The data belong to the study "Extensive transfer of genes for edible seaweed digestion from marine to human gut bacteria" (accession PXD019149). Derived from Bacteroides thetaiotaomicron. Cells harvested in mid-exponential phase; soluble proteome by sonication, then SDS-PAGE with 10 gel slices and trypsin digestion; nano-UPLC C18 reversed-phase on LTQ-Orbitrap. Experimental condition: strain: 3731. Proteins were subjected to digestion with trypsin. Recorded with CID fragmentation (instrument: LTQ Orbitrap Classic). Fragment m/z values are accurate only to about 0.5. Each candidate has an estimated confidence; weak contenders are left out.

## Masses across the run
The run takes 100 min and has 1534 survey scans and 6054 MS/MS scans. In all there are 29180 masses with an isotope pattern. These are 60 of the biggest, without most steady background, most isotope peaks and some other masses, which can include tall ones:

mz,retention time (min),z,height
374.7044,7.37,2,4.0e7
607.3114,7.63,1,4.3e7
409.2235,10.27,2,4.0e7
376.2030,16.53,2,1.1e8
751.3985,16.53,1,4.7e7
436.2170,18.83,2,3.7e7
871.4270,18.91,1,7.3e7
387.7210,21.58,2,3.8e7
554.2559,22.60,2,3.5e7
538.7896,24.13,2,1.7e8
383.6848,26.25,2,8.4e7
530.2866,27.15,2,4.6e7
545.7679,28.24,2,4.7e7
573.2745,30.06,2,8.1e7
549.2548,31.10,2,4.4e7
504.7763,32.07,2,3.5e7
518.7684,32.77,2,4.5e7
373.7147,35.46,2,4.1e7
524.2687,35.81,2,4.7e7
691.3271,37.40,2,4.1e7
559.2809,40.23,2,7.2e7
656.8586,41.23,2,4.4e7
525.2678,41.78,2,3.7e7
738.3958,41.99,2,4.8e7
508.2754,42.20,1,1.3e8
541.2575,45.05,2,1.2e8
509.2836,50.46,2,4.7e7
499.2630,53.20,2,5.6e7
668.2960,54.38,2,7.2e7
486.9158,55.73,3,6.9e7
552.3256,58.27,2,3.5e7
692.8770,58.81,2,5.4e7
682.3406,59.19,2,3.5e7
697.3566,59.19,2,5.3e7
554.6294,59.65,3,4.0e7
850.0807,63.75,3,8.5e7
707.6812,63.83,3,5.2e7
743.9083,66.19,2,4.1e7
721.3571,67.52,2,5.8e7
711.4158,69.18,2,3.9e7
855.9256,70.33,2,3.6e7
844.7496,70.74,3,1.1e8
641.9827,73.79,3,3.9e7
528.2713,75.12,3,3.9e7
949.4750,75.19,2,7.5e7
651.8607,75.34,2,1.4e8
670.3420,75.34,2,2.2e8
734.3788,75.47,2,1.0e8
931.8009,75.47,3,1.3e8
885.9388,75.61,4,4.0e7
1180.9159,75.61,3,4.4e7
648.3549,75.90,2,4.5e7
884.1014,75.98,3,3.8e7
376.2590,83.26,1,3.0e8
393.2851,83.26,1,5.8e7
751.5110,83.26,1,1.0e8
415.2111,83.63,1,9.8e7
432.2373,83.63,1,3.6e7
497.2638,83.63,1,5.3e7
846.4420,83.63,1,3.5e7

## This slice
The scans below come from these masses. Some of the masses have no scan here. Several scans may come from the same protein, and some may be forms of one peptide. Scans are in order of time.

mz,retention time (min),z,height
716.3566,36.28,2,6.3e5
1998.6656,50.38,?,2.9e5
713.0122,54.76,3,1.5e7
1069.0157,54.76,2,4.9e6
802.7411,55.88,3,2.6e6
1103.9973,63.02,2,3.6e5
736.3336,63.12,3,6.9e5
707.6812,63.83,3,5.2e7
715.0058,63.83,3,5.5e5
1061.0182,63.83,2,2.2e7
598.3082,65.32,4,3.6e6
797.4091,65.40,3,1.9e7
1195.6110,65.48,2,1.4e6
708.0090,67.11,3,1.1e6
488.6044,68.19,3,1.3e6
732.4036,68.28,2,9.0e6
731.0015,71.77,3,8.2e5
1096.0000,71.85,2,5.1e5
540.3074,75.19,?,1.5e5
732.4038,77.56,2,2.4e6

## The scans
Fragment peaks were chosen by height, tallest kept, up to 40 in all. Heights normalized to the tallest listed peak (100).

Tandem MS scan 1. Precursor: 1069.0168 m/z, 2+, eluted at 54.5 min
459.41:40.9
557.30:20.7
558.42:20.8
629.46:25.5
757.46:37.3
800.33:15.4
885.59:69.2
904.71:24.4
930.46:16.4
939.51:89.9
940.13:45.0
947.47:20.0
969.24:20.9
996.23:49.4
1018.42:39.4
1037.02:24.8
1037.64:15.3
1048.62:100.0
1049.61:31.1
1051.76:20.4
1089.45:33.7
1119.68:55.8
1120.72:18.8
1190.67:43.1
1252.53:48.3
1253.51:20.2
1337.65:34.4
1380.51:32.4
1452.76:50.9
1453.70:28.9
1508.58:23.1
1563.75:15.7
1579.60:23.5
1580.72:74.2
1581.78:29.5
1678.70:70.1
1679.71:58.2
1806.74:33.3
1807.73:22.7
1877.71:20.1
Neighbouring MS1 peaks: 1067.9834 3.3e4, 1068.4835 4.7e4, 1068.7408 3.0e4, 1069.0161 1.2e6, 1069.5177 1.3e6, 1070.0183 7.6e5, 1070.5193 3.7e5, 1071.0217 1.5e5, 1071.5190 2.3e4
Top hit: AEEQVQDM(+15.99)AAYQQAVQALK
Assignment confidence: near certain, 99%
From: DUF4251 domain-containing protein (BatF92_14120, A0A0P0FC02)
Matched peaks:
459.41  y4
557.30  b5
558.42  y5
629.46  y6
757.46  y7
800.33  b7
885.59  y8
904.71  y16^2
930.46  b8-17
947.47  b8
969.24  y17^2
1018.42  b9
1048.62  y9
1049.61  y9 M+1
1089.45  b10
1119.68  y10
1120.72  y10 M+1
1190.67  y11
1252.53  b11
1253.51  b11 M+1
1337.65  y12
1380.51  b12
1452.76  y13
1453.70  y13 M+1
1508.58  b13
1563.75  y14-17
1579.60  b14
1580.72  y14
1581.78  y14 M+1
1678.70  b15
1806.74  b16
1807.73  b16 M+1
1877.71  b17

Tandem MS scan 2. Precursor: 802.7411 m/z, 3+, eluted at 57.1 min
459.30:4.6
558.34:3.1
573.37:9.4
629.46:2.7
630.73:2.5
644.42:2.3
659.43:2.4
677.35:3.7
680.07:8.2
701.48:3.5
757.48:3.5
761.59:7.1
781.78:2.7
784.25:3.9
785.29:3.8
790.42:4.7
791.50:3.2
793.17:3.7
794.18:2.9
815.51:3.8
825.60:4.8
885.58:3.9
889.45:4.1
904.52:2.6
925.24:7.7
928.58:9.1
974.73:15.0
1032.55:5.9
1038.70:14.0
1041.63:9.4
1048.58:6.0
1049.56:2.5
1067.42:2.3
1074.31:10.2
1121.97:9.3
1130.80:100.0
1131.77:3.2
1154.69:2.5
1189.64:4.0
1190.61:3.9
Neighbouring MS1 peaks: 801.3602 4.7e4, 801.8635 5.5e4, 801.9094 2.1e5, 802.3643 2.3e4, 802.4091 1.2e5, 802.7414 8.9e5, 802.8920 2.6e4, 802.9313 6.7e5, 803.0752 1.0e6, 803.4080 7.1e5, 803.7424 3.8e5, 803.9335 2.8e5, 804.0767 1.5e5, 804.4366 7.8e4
Compared with scan 1, the neutral mass is about 269.18 Da heavier. The peaks in common include that scan's y4, y5, y6, y7, y8, y9 and y16^2.
Top hit: LRAEEQVQDM(+15.99)AAYQQAVQALK
Assignment confidence: near certain, 99%
From: DUF4251 domain-containing protein (BatF92_14120, A0A0P0FC02)
Matched peaks:
459.30  y4
558.34  y5
629.46  y6
644.42  b11^2
680.07  b12^2
757.48  y7
761.59  b13^2
825.60  b14^2
885.58  y8
889.45  b15^2
904.52  y16^2
925.24  b16^2
974.73  b17^2
1038.70  b18^2
1041.63  a9
1048.58  y9
1049.56  y9 M+1
1074.31  b19^2
1121.97  b20-18^2 or b20-17^2
1130.80  b20^2

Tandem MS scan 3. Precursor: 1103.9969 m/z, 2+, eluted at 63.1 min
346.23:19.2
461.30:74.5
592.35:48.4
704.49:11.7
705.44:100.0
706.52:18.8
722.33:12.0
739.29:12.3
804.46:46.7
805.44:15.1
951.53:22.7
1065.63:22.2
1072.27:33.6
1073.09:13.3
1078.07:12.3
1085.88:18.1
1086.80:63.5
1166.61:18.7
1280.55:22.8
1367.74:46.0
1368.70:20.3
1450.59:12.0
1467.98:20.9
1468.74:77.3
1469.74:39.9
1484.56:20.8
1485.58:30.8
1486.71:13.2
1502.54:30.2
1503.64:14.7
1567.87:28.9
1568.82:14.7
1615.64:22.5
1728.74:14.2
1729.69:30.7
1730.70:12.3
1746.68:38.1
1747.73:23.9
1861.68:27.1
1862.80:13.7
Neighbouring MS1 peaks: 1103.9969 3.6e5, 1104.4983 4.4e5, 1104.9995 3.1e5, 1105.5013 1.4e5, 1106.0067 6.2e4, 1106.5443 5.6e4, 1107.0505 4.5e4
Top hit: NGM(+15.99)SSFVTSNTNFVLMN(+0.98)GNR
Assignment confidence: very likely, 85%
Competing matches: NGM(+15.99)SSFVTSNTNFVLMNGN(+0.98)R (long shot, 10%)
The peaks do not settle the modification site.
From: DUF4251 domain-containing protein (BatF92_14120, A0A0P0FC02)
Matched peaks under the best match:
346.23  y3
461.30  y4
592.35  y5
705.44  y6
706.52  y6 M+1
722.33  b7-17
739.29  b7
804.46  y7
805.44  y7 M+1
951.53  y8
1065.63  y9
1166.61  y10
1280.55  y11
1367.74  y12
1368.70  y12 M+1
1450.59  y13-18
1468.74  y13
1469.74  y13 M+1
1484.56  b14-18
1502.54  b14
1503.64  b14 M+1
1567.87  y14
1568.82  y14 M+1
1615.64  b15
1728.74  b16-18
1746.68  b16
1747.73  b16 M+1
1861.68  b17
1862.80  b17 M+1

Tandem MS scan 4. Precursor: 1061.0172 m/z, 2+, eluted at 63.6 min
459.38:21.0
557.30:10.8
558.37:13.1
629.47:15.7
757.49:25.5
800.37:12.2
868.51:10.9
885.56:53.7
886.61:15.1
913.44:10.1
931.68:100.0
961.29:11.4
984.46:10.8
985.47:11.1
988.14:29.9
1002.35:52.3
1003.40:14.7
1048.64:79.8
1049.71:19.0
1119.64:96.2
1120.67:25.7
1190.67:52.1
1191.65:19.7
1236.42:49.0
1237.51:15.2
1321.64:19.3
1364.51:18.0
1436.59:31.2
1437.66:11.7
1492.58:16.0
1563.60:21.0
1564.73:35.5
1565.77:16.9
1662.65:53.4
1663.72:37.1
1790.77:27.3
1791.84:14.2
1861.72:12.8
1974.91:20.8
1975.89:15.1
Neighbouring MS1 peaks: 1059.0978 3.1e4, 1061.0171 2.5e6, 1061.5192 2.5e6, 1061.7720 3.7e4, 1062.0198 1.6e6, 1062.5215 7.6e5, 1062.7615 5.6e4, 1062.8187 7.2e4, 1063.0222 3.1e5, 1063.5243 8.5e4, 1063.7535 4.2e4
Compared with scan 1, this peptide measures about 16.00 Da lighter. Recurring here: that scan's y4, y5, y6, y7, y8, y9, y10 and y11. Moved by the same mass: that scan's b9 to 1002.35, b11 to 1236.42, b12 to 1364.51, b13 to 1492.58, b14 to 1563.60.
Top hit: AEEQVQDMAAYQQAVQALK
Assignment confidence: near certain, 99%
From: DUF4251 domain-containing protein (BatF92_14120, A0A0P0FC02)
Matched peaks:
459.38  y4
557.30  b5
558.37  y5
629.47  y6
757.49  y7
800.37  b7
868.51  y8-17
885.56  y8
886.61  y8 M+1
913.44  b8-18
961.29  y17^2
984.46  b9-18
985.47  b9-17
1002.35  b9
1003.40  b9 M+1
1048.64  y9
1049.71  y9 M+1
1119.64  y10
1120.67  y10 M+1
1190.67  y11
1191.65  y11 M+1
1236.42  b11
1237.51  b11 M+1
1321.64  y12
1364.51  b12
1436.59  y13
1437.66  y13 M+1
1492.58  b13
1563.60  b14
1564.73  y14
1565.77  y14 M+1
1662.65  b15
1790.77  b16
1861.72  b17
1974.91  b18
1975.89  b18 M+1

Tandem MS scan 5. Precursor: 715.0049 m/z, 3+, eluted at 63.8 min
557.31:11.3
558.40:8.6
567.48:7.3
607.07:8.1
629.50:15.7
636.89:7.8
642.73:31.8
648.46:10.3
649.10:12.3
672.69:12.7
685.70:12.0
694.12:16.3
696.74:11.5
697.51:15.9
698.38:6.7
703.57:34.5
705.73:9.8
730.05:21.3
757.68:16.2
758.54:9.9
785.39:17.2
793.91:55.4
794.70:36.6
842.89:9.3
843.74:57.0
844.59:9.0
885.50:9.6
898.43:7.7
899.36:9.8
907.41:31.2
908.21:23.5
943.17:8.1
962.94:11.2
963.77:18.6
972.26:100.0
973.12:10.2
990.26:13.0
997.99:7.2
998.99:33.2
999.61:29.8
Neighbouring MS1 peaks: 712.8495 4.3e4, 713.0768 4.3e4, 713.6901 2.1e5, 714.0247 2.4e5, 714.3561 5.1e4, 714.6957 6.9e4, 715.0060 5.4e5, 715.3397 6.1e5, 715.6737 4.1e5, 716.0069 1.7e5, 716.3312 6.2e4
Top hit: not identified

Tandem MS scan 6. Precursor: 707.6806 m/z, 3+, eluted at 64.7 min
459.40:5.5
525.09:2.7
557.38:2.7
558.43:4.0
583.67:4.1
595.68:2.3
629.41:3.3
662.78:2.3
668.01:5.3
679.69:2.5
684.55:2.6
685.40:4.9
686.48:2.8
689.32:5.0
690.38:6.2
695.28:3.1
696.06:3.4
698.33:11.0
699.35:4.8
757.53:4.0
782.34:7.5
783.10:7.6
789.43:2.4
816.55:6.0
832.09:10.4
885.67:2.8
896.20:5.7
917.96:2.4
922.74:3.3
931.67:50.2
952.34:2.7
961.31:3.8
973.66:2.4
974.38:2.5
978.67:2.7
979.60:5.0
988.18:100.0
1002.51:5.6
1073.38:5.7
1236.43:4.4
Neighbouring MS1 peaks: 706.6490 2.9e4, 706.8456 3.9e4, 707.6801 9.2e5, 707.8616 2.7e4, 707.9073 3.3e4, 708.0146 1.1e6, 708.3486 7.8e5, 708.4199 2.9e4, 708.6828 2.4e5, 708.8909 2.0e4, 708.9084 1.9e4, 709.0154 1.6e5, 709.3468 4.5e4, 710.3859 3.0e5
Same neutral mass as scan 4, at another charge. Recurring here: scan 4's b5, b9, y4, y5, y6, y7 and y8.
Top hit: AEEQVQDMAAYQQAVQALK
Assignment confidence: near certain, 99%
From: DUF4251 domain-containing protein (BatF92_14120, A0A0P0FC02)
Matched peaks:
459.40  y4
525.09  y9^2
557.38  b5
558.43  y5
629.41  y6
685.40  b6
686.48  b6 M+1
757.53  y7
783.10  y14^2
832.09  b15^2
885.67  y8
931.67  b17^2
988.18  b18^2
1002.51  b9

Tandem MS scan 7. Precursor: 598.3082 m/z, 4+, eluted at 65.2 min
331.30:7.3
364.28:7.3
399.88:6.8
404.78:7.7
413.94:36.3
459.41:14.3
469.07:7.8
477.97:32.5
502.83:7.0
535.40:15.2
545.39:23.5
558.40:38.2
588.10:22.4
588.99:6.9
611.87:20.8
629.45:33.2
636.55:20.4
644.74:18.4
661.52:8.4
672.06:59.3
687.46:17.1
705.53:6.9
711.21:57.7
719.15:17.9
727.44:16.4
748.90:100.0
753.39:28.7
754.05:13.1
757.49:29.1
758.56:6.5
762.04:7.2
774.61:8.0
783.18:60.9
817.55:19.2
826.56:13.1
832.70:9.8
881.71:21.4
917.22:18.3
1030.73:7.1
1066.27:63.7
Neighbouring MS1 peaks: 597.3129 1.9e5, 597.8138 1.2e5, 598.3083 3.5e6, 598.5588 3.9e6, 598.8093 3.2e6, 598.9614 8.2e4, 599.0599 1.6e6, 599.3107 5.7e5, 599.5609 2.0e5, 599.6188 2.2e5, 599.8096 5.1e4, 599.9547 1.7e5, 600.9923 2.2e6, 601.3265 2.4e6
Relative to scan 2, this peptide measures about 16.00 Da lighter. Shared peaks include scan 2's y4, y5, y6 and y7. Moved by the same mass, divided by the ion's charge: that scan's b11^2 to 636.55, b12^2 to 672.06, b13^2 to 753.39, b14^2 to 817.55, b15^2 to 881.71.
Top hit: LRAEEQVQDMAAYQQAVQALK
Assignment confidence: near certain, 99%
From: DUF4251 domain-containing protein (BatF92_14120, A0A0P0FC02)
Matched peaks:
331.30  y3
364.28  b6^2
413.94  b7^2
459.41  y4
477.97  b8^2
535.40  b9^2
558.40  y5
629.45  y6
636.55  b11^2
661.52  y12^2
672.06  b12^2
719.15  y13^2
727.44  b6
753.39  b13^2
757.49  y7
758.56  y7 M+1
783.18  y14^2
817.55  b14^2
826.56  b7
832.70  y15^2
881.71  b15^2
917.22  b16^2
1066.27  b19^2

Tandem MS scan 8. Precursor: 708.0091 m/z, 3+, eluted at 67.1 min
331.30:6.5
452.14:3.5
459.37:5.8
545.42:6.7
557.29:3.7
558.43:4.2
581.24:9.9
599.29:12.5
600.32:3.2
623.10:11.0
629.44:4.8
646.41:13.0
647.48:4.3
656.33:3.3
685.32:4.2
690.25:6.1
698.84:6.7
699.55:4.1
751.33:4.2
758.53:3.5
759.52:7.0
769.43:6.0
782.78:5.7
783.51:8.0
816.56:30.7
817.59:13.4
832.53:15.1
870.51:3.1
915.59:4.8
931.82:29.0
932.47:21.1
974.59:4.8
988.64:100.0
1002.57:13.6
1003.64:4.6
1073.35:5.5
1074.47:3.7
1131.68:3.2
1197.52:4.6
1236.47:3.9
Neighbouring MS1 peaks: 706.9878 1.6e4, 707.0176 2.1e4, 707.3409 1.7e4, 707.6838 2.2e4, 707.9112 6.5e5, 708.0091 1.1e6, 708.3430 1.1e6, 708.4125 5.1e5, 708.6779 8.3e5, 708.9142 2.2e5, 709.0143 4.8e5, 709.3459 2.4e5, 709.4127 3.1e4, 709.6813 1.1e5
Relative to scan 6, this peptide measures about 0.99 Da heavier. Shared peaks include that scan's b6, b9, b15^2, b17^2, b18^2, y4, y5 and y6.
Top hit: AEEQVQDMAAYQQ(+0.98)AVQALK
Assignment confidence: likely, 75%
Competing matches: AEEQVQDMAAYQ(+0.98)QAVQALK (long shot, 15%)
The peaks do not settle the modification site.
From: DUF4251 domain-containing protein (BatF92_14120, A0A0P0FC02)
Matched peaks under the best match:
331.30  y3
459.37  y4
557.29  b5
558.43  y5
629.44  y6
685.32  b6
758.53  y7
832.53  b15^2
931.82  b17^2
988.64  b18^2
1002.57  b9
1003.64  b9 M+1
1073.35  b10
1074.47  b10 M+1
1236.47  b11

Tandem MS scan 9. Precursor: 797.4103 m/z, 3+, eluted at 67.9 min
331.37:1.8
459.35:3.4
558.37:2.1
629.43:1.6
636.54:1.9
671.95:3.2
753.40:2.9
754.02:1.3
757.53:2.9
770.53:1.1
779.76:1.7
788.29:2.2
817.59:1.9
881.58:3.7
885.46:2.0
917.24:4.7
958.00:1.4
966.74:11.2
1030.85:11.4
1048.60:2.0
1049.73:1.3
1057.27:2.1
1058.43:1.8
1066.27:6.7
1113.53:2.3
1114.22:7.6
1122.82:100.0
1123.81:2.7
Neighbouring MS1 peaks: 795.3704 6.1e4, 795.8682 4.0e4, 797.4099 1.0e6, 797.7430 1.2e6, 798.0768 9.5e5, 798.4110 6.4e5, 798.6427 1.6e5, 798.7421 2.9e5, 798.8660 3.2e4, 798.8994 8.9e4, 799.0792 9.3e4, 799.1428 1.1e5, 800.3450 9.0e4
Same neutral mass as scan 7, at another charge, but 3 min later. Recurring here: that scan's b13^2, b15^2, b16^2, b19^2, y4, y5, y6 and y7.
Top hit: LRAEEQVQDMAAYQQAVQALK
Assignment confidence: near certain, 99%
From: DUF4251 domain-containing protein (BatF92_14120, A0A0P0FC02)
Matched peaks:
459.35  y4
558.37  y5
629.43  y6
671.95  b12^2
753.40  b13^2
757.53  y7
881.58  b15^2
917.24  b16^2
966.74  b17^2
1030.85  b18^2
1048.60  y9
1049.73  y9 M+1
1057.27  b19-18^2
1066.27  b19^2
1113.53  b20-18^2
1122.82  b20^2

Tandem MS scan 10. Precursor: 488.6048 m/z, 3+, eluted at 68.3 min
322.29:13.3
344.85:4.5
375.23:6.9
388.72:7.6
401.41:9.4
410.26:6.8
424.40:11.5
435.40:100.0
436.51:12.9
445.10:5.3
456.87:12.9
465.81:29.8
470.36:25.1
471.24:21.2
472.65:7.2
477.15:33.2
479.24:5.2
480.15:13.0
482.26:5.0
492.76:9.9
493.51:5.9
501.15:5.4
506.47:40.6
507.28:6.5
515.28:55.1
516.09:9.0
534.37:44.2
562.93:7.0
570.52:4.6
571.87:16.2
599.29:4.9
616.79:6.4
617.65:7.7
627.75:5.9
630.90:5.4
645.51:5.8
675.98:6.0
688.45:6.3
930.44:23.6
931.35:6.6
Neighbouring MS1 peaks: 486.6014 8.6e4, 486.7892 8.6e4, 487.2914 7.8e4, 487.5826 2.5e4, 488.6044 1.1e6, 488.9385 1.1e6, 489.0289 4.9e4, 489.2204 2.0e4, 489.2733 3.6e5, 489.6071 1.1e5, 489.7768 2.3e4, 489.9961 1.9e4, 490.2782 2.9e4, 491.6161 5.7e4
Top hit: QFVLEANQVIFR
Assignment confidence: near certain, 99%
From: DUF4251 domain-containing protein (BatF92_14120, A0A0P0FC02)
Matched peaks:
322.29  y2
344.85  b6^2
375.23  b3
388.72  y6^2
424.40  y7^2
435.40  y3
436.51  y3 M+1
456.87  b8-18^2
465.81  b8^2
470.36  b4-18
506.47  b9-18^2
515.28  b9^2
534.37  y4
562.93  b10-18^2
571.87  b10^2
599.29  b5-18
688.45  b6
930.44  b8
931.35  b8 M+1

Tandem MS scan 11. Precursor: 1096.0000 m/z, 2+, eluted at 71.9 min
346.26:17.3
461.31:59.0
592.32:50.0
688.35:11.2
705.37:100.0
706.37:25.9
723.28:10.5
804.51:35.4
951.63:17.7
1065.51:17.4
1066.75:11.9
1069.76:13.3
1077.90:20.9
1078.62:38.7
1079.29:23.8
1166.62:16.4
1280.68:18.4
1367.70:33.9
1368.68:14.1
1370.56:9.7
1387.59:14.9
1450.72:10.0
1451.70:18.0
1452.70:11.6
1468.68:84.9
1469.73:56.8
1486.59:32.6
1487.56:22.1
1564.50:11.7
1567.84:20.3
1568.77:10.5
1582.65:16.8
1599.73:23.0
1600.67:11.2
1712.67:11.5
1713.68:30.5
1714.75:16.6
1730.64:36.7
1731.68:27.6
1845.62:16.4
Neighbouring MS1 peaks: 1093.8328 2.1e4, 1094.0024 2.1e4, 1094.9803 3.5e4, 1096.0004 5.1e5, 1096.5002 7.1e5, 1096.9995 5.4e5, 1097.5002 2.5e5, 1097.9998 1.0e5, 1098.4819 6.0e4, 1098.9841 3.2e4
Relative to scan 3, the neutral mass is about 15.99 Da lighter. The peaks in common include that scan's y7, y8, y9, y10, y11, y12, y13 and y14. Moved by the same mass: that scan's b7 to 723.28, b14 to 1486.59, b15 to 1599.73, b16 to 1730.64, b17 to 1845.62.
Top hit: NGMSSFVTSNTNFVLMN(+0.98)GNR
Assignment confidence: very likely, 85%
Competing matches: NGMSSFVTSNTNFVLMNGN(+0.98)R (long shot, 10%)
The peaks do not settle the modification site.
From: DUF4251 domain-containing protein (BatF92_14120, A0A0P0FC02)
Matched peaks under the best match:
346.26  y3
461.31  y4
592.32  y5
688.35  y6-17
705.37  y6
723.28  b7
804.51  y7
951.63  y8
1065.51  y9
1166.62  y10
1280.68  y11
1367.70  y12
1368.68  y12 M+1
1370.56  b13-17
1387.59  b13
1450.72  y13-18
1451.70  y13-17
1452.70  y13-17 M+1
1468.68  y13
1469.73  y13 M+1
1486.59  b14
1487.56  b14 M+1
1567.84  y14
1568.77  y14 M+1
1582.65  b15-17
1599.73  b15
1600.67  b15 M+1
1712.67  b16-18
1730.64  b16
1731.68  b16 M+1
1845.62  b17

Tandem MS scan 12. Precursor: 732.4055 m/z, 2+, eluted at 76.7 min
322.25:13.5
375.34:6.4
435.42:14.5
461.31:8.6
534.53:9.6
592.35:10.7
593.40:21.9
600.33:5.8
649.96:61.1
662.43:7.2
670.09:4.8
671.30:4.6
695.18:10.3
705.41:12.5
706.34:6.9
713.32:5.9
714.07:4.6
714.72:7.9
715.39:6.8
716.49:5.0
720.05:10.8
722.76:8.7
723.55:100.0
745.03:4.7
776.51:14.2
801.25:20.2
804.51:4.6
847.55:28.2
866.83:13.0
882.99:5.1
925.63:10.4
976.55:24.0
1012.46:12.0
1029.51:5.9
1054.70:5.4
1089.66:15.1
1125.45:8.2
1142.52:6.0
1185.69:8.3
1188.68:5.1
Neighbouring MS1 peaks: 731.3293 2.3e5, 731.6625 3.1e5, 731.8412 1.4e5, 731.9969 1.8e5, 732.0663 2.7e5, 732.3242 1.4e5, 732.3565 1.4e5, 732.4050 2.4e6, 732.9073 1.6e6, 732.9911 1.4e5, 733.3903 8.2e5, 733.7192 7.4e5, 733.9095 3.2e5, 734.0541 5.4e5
The same neutral mass as scan 10, in a different charge state, but 8 min later. Shared peaks include that scan's b3, y2, y3 and y4.
Top hit: QFVLEANQVIFR
Assignment confidence: near certain, 99%
From: DUF4251 domain-containing protein (BatF92_14120, A0A0P0FC02)
Matched peaks:
322.25  y2
375.34  b3
435.42  y3
534.53  y4
600.33  b5-17
662.43  y5
723.55  prec-18^2
776.51  y6
847.55  y7
976.55  y8
1029.51  b9
1089.66  y9
1188.68  y10

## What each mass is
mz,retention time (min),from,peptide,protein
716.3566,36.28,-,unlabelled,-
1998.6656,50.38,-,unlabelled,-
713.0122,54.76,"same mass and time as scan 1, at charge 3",AEEQVQDM(+15.99)AAYQQAVQALK,DUF4251 domain-containing protein (A0A0P0FC02)
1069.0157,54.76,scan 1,AEEQVQDM(+15.99)AAYQQAVQALK,DUF4251 domain-containing protein (A0A0P0FC02)
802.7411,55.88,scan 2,LRAEEQVQDM(+15.99)AAYQQAVQALK,DUF4251 domain-containing protein (A0A0P0FC02)
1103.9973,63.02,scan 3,NGM(+15.99)SSFVTSNTNFVLMN(+0.98)GNR (site uncertain),DUF4251 domain-containing protein (A0A0P0FC02)
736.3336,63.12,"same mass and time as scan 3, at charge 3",NGM(+15.99)SSFVTSNTNFVLMN(+0.98)GNR (site uncertain),DUF4251 domain-containing protein (A0A0P0FC02)
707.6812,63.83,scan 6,AEEQVQDMAAYQQAVQALK,DUF4251 domain-containing protein (A0A0P0FC02)
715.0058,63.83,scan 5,unlabelled,-
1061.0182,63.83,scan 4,AEEQVQDMAAYQQAVQALK,DUF4251 domain-containing protein (A0A0P0FC02)
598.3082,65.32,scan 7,LRAEEQVQDMAAYQQAVQALK,DUF4251 domain-containing protein (A0A0P0FC02)
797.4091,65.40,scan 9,LRAEEQVQDMAAYQQAVQALK,DUF4251 domain-containing protein (A0A0P0FC02)
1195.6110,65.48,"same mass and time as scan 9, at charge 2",LRAEEQVQDMAAYQQAVQALK,DUF4251 domain-containing protein (A0A0P0FC02)
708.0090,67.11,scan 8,AEEQVQDMAAYQQ(+0.98)AVQALK (site uncertain),DUF4251 domain-containing protein (A0A0P0FC02)
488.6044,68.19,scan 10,QFVLEANQVIFR,DUF4251 domain-containing protein (A0A0P0FC02)
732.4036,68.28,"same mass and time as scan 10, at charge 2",QFVLEANQVIFR,DUF4251 domain-containing protein (A0A0P0FC02)
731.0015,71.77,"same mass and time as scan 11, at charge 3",NGMSSFVTSNTNFVLMN(+0.98)GNR (site uncertain),DUF4251 domain-containing protein (A0A0P0FC02)
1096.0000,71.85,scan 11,NGMSSFVTSNTNFVLMN(+0.98)GNR (site uncertain),DUF4251 domain-containing protein (A0A0P0FC02)
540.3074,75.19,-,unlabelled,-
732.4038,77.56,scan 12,QFVLEANQVIFR,DUF4251 domain-containing protein (A0A0P0FC02)

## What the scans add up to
- Scans 1, 2, 3, 4, 6, 7, 8, 9, 10, 11 and 12: 4 peptides of DUF4251 domain-containing protein (BatF92_14120, A0A0P0FC02). These scans cover residues 44-64 and 67-98 of its 196 residues.